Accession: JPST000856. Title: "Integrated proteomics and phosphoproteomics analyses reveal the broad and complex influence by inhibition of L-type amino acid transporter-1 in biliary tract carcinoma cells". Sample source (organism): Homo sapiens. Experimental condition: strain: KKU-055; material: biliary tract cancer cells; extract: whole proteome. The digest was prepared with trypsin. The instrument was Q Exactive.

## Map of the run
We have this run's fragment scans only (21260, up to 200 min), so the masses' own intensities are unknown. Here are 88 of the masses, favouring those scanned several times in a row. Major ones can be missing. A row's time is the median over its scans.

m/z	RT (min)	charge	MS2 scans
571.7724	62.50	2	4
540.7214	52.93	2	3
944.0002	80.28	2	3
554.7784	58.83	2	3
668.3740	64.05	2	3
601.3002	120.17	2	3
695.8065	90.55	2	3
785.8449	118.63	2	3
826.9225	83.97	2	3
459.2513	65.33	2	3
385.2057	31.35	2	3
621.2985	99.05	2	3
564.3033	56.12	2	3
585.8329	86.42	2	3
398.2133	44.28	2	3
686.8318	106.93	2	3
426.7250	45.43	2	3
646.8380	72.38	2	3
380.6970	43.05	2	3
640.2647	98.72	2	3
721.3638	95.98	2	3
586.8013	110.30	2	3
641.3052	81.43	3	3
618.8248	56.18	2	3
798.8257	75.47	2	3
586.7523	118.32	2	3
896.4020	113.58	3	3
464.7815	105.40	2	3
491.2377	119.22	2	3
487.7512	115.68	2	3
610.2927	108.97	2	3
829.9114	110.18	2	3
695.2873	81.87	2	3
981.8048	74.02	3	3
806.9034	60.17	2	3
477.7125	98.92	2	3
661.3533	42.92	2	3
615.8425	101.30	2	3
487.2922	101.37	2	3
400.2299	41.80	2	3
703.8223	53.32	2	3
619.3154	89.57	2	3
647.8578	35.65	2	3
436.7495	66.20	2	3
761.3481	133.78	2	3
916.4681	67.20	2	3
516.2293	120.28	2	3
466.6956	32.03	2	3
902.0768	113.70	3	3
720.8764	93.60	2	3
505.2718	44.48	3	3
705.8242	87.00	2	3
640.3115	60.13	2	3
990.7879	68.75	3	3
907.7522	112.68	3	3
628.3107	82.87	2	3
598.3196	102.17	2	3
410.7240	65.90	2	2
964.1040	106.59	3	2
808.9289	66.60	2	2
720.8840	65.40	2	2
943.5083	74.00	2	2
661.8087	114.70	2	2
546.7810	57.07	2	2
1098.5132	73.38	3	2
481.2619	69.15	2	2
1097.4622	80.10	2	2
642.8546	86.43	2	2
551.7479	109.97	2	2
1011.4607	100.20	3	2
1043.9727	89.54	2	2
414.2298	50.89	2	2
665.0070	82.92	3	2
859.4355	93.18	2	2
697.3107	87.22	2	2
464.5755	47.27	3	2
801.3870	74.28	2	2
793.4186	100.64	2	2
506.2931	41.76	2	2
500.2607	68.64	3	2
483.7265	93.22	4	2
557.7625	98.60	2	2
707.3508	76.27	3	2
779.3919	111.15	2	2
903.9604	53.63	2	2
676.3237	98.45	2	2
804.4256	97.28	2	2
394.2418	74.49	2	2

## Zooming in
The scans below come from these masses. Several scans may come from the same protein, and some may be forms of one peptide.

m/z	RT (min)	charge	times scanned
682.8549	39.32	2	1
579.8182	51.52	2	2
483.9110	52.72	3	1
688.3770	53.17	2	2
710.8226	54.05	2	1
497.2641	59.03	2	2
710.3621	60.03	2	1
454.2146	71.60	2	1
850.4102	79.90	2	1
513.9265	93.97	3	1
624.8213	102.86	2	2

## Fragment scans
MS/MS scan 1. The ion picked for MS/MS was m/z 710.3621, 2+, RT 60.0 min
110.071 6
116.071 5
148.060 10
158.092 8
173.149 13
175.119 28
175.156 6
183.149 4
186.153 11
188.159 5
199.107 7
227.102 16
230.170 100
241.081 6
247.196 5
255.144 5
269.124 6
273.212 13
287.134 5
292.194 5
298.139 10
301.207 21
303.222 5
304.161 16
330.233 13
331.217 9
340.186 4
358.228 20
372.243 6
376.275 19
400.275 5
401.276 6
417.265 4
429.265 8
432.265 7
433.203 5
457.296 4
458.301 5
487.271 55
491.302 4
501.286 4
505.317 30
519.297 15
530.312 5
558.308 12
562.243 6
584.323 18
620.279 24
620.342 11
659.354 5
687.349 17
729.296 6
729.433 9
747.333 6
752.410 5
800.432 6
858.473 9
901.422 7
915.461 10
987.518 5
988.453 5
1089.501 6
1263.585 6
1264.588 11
Sequence: [+229.1629]-TTSPLEEEER
Posterior probability: 99%
Matched peaks: 158.09 is y1-NH3 | 175.12 is y1 | 230.17 is whole tag | 287.13 is y2-NH3 | 303.22 is a1 | 304.16 is y2 | 331.22 is b1 | 340.19 is PLE internal | 432.27 is b2 | 433.20 is y3 | 491.30 is a3 | 501.29 is b3-H2O | 519.30 is b3 | 562.24 is y4 | 729.43 is b5 | 858.47 is b6 | 901.42 is y7 | 987.52 is b7 | 988.45 is y8 | 1089.50 is y9

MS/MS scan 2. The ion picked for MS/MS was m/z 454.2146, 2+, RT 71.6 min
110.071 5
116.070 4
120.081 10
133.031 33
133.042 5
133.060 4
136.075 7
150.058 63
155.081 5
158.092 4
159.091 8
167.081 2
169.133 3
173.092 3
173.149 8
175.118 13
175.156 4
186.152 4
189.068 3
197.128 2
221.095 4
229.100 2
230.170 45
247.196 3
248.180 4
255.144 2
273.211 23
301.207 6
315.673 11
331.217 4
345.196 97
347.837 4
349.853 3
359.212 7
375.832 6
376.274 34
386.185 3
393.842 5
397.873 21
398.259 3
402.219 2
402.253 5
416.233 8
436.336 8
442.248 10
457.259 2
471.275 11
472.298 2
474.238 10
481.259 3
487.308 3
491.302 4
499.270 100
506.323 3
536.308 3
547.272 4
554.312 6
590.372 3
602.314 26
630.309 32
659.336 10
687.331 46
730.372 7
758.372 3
Sequence: no confident match

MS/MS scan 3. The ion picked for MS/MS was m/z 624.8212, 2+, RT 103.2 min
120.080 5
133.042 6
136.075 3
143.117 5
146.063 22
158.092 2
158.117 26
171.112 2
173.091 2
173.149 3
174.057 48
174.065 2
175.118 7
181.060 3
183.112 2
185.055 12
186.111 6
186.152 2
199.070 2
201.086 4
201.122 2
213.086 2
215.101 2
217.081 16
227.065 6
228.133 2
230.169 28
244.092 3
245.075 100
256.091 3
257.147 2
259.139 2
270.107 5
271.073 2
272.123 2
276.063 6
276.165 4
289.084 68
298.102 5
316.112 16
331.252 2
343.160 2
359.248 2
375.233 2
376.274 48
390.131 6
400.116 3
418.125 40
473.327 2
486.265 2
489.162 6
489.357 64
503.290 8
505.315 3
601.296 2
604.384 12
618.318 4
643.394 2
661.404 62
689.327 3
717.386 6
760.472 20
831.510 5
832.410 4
Sequence: [+42.0106]-MDEAVGDLK[+229.1629]
Posterior probability: 99%
Matched peaks: 143.12 is AV-CO internal | 146.06 is a1 | 171.11 is AV internal | 173.09 is EA-CO internal | 174.06 is b1 | 201.09 is EA internal | 217.08 is DE-CO internal | 227.07 is DE-H2O internal | 228.13 is AVG internal | 230.17 is whole tag | 245.08 is DE internal | 271.07 is b2-H2O | 272.12 is VGD internal | 289.08 is b2 | 298.10 is DEA-H2O internal | 316.11 is DEA internal | 343.16 is AVGD internal | 359.25 is y1-NH3 | 376.27 is y1 | 390.13 is a3 | 400.12 is b3-H2O | 418.13 is b3 | 489.16 is b4 | 489.36 is y2 | 604.38 is y3 | 643.39 is y4-H2O | 661.40 is y4 | 760.47 is y5 | 831.51 is y6

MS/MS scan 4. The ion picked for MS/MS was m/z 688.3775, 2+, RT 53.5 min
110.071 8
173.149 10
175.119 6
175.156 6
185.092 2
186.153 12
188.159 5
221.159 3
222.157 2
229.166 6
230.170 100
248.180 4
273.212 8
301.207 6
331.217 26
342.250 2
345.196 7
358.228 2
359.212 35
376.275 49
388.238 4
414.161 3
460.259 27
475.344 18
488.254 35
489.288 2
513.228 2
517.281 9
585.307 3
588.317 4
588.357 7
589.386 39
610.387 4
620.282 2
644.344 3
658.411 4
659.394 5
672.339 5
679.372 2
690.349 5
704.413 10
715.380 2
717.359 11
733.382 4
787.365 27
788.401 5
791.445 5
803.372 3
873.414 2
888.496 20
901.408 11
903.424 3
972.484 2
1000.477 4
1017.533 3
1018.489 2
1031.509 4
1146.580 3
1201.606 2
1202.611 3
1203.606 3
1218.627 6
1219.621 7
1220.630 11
Sequence: [+229.1629]-ASEAEAPDK[+229.1629]
Posterior probability: 99%
Matched peaks: 230.17 is whole tag | 273.21 is a1 | 301.21 is b1 | 376.28 is y1 | 388.24 is b2 | 489.29 is a3 | 517.28 is b3 | 588.32 is b4 | 588.36 is y3 | 659.39 is y4 | 679.37 is prec-H2O^2 | 717.36 is b5 | 788.40 is b6 | 972.48 is a8 | 1000.48 is b8

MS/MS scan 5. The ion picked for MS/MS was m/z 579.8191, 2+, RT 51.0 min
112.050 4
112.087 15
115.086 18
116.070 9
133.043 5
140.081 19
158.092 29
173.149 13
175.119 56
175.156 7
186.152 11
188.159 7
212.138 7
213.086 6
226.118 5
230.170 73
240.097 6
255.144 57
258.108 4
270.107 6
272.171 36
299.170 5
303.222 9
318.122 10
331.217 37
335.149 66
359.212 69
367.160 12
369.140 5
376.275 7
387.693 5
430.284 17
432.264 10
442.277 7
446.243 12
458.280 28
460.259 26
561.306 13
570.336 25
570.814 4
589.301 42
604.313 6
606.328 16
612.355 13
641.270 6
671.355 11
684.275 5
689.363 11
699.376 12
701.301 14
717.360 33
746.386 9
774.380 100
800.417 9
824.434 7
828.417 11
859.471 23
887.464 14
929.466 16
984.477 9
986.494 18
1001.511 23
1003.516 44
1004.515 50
Sequence: [+229.1629]-TEEQGIPR
Posterior probability: 99%
Matched peaks: 112.09 is imm R-NH3 | 158.09 is y1-NH3 | 175.12 is y1 | 230.17 is whole tag | 240.10 is EQ-H2O internal | 255.14 is y2-NH3 | 258.11 is EQ internal | 272.17 is y2 | 299.17 is QGI internal | 303.22 is a1 | 331.22 is b1 | 432.26 is a2 | 442.28 is y4 | 460.26 is b2 | 561.31 is a3 | 570.34 is y5 | 570.81 is prec-H2O^2 | 589.30 is b3 | 689.36 is a4 | 699.38 is y6 | 717.36 is b4 | 746.39 is a5 | 774.38 is b5 | 828.42 is y7 | 859.47 is a6 | 887.46 is b6

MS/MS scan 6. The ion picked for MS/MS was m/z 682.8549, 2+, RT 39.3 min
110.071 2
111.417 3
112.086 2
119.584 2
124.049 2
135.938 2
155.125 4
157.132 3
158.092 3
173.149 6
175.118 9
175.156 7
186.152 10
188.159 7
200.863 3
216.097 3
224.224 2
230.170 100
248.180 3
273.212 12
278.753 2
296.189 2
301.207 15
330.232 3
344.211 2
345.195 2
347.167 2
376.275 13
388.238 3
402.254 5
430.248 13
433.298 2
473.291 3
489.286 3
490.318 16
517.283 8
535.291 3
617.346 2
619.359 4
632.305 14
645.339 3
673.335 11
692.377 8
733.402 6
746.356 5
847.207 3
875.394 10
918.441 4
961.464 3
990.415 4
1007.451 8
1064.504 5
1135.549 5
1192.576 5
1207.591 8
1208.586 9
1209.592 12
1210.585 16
Sequence: [+229.1629]-AEQDSDNK[+229.1629]
Posterior probability: 98%
Matched peaks: 230.17 is whole tag | 273.21 is a1 | 301.21 is b1 | 376.28 is y1 | 402.25 is a2 | 430.25 is b2 | 473.29 is y2-NH3 | 490.32 is y2 | 645.34 is a4 | 673.34 is b4 | 692.38 is y4 | 875.39 is b6 | 918.44 is y6-NH3 | 1064.50 is y7

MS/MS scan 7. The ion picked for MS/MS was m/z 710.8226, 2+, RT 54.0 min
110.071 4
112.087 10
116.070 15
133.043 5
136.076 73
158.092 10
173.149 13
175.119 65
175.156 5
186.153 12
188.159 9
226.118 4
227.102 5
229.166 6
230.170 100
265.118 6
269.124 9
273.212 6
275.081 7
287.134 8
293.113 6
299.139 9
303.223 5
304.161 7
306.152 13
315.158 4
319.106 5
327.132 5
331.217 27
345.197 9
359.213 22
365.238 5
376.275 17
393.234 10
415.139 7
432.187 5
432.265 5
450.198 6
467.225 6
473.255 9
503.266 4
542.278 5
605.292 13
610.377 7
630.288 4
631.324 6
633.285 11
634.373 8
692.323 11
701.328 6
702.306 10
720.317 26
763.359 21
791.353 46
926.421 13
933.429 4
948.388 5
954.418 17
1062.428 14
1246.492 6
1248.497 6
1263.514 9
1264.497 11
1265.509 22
Sequence: [+229.1629]-ENC[+57.0215]SAYYER
Posterior probability: 99%
Matched peaks: 112.09 is imm R-NH3 | 133.04 is imm C(cam) | 136.08 is imm Y | 158.09 is y1-NH3 | 175.12 is y1 | 230.17 is whole tag | 265.12 is YE-CO internal | 275.08 is NC[+57.0215] internal | 287.13 is y2-NH3 | 293.11 is YE internal | 299.14 is YY-CO internal | 304.16 is y2 | 319.11 is C[+57.0215]SA internal | 327.13 is YY internal | 331.22 is a1 | 359.21 is b1 | 450.20 is y3-NH3 | 467.23 is y3 | 473.26 is b2 | 605.29 is a3 | 630.29 is y4 | 633.29 is b3 | 692.32 is a4 | 701.33 is y5 | 702.31 is prec-NH3^2 | 720.32 is b4 | 763.36 is a5 | 791.35 is b5 | 926.42 is a6 | 948.39 is y7 | 954.42 is b6 | 1062.43 is y8

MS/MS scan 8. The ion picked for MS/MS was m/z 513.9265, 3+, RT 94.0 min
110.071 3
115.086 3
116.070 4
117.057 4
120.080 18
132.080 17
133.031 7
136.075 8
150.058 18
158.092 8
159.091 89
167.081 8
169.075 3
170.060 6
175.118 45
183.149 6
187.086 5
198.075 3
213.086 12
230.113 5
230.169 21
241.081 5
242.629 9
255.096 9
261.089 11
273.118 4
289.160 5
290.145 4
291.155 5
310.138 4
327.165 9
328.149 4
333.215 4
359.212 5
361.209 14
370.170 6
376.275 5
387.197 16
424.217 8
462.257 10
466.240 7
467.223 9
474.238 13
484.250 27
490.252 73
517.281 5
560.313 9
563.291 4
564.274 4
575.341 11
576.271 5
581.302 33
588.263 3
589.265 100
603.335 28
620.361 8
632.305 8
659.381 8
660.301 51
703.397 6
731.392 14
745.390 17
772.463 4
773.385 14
Sequence: [+229.1629]-EDDALWPPPDR
Posterior probability: 99%
Matched peaks: 158.09 is y1-NH3 | 159.09 is imm W | 175.12 is y1 | 213.09 is PD internal | 230.17 is whole tag | 242.63 is y4^2 | 273.12 is y2-NH3 | 290.15 is y2 | 291.16 is y5^2 | 310.14 is PPD internal | 359.21 is b1 | 370.17 is y3-NH3 | 387.20 is y3 | 466.24 is y4-H2O | 467.22 is y4-NH3 | 474.24 is b2 | 484.25 is y4 | 563.29 is y5-H2O | 564.27 is y5-NH3 | 581.30 is y5 | 589.27 is b3 | 632.31 is a4 | 660.30 is b4 | 745.39 is a5 | 773.39 is b5

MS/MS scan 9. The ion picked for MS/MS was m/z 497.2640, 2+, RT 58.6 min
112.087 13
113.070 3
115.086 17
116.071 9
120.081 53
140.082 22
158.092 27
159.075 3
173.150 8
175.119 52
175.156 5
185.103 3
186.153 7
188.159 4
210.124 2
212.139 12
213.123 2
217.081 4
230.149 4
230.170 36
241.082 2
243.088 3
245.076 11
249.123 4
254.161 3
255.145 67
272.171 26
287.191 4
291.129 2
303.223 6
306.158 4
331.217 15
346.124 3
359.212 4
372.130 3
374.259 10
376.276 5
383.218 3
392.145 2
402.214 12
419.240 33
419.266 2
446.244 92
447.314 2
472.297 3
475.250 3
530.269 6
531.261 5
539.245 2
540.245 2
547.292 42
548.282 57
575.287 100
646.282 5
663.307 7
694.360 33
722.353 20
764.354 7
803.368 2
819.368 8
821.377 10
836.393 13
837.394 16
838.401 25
Sequence: not identified

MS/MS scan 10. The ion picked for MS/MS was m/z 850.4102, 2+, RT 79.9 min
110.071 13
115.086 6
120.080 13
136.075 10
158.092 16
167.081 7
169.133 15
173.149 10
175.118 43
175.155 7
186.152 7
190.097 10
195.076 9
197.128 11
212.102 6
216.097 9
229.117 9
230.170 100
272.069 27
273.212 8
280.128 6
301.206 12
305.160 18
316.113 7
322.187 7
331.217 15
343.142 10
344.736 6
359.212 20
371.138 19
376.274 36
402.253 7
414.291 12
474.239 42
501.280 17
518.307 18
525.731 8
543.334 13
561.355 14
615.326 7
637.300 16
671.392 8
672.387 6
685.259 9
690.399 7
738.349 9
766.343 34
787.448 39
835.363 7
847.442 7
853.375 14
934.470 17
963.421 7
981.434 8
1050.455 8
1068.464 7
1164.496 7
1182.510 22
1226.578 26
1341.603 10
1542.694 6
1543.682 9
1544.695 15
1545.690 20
Sequence: [+229.1629]-EDYESQSNPVFR
Posterior probability: 99%
Matched peaks: 120.08 is imm F | 136.08 is imm Y | 158.09 is y1-NH3 | 169.13 is PV-CO internal | 175.12 is y1 | 197.13 is PV internal | 212.10 is NP internal | 216.10 is SQ internal | 230.17 is whole tag | 305.16 is y2-NH3 | 322.19 is y2 | 331.22 is a1 | 359.21 is b1 | 474.24 is b2 | 501.28 is y4-NH3 | 518.31 is y4 | 615.33 is y5-NH3 | 637.30 is b3 | 738.35 is a4 | 766.34 is b4 | 835.36 is b5-H2O | 847.44 is y7 | 853.38 is b5 | 934.47 is y8 | 963.42 is b6-H2O | 981.43 is b6 | 1050.46 is b7-H2O | 1068.46 is b7 | 1164.50 is b8-H2O | 1182.51 is b8 | 1226.58 is y10 | 1341.60 is y11

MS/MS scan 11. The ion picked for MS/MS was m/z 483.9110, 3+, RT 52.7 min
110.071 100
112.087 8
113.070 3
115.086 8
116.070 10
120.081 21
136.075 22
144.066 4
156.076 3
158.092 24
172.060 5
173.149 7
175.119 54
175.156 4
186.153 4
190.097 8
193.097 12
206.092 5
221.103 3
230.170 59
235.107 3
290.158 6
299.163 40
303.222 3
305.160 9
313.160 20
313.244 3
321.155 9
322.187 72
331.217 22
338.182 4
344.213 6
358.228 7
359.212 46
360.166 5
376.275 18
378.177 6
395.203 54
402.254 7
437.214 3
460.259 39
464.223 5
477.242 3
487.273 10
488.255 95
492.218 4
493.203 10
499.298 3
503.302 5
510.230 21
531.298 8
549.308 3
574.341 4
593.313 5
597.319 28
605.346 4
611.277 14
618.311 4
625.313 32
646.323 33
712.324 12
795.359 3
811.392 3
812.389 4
Sequence: [+229.1629]-EEHLTTN[+0.9840]GYR
Posterior probability: 99%
Matched peaks: 110.07 is imm H | 112.09 is imm R-NH3 | 136.08 is imm Y | 158.09 is y1-NH3 | 175.12 is y1 | 230.17 is whole tag | 313.16 is b3^2 | 321.16 is y2-NH3 | 331.22 is a1 | 338.18 is y2 | 359.21 is b1 | 378.18 is y3-NH3 | 395.20 is y3 | 460.26 is a2 | 488.26 is b2 | 492.22 is y4-H2O | 493.20 is y4-NH3 | 510.23 is y4 | 597.32 is a3 | 611.28 is y5 | 625.31 is b3 | 712.32 is y6

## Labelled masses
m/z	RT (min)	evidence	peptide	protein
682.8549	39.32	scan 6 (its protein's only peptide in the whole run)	[+229.1629]-AEQDSDNK[+229.1629]	RNF169 (rests on one peptide)
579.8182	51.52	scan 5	[+229.1629]-TEEQGIPR	ACIN1
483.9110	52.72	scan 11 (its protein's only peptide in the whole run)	[+229.1629]-EEHLTTN[+0.9840]GYR	SORT1 (rests on one peptide)
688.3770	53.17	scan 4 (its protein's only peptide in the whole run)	[+229.1629]-ASEAEAPDK[+229.1629]	CDKN2AIP (rests on one peptide)
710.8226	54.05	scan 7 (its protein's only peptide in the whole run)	[+229.1629]-ENC[+57.0215]SAYYER	COMTD1 (rests on one peptide)
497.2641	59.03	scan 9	unknown	-
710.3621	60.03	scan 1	[+229.1629]-TTSPLEEEER	ACIN1
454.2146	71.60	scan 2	unknown	-
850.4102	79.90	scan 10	[+229.1629]-EDYESQSNPVFR	CLCC1
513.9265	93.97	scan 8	[+229.1629]-EDDALWPPPDR	MAGOHB (or a close relative)
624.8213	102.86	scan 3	[+42.0106]-MDEAVGDLK[+229.1629]	TRIP13

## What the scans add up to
- Scans 1 and 5: 2 peptides of Apoptotic chromatin condensation inducer in the nucleus (ACIN1, Q9UKV3). These scans cover residues 363-372 and 1108-1115 of its 1341 residues.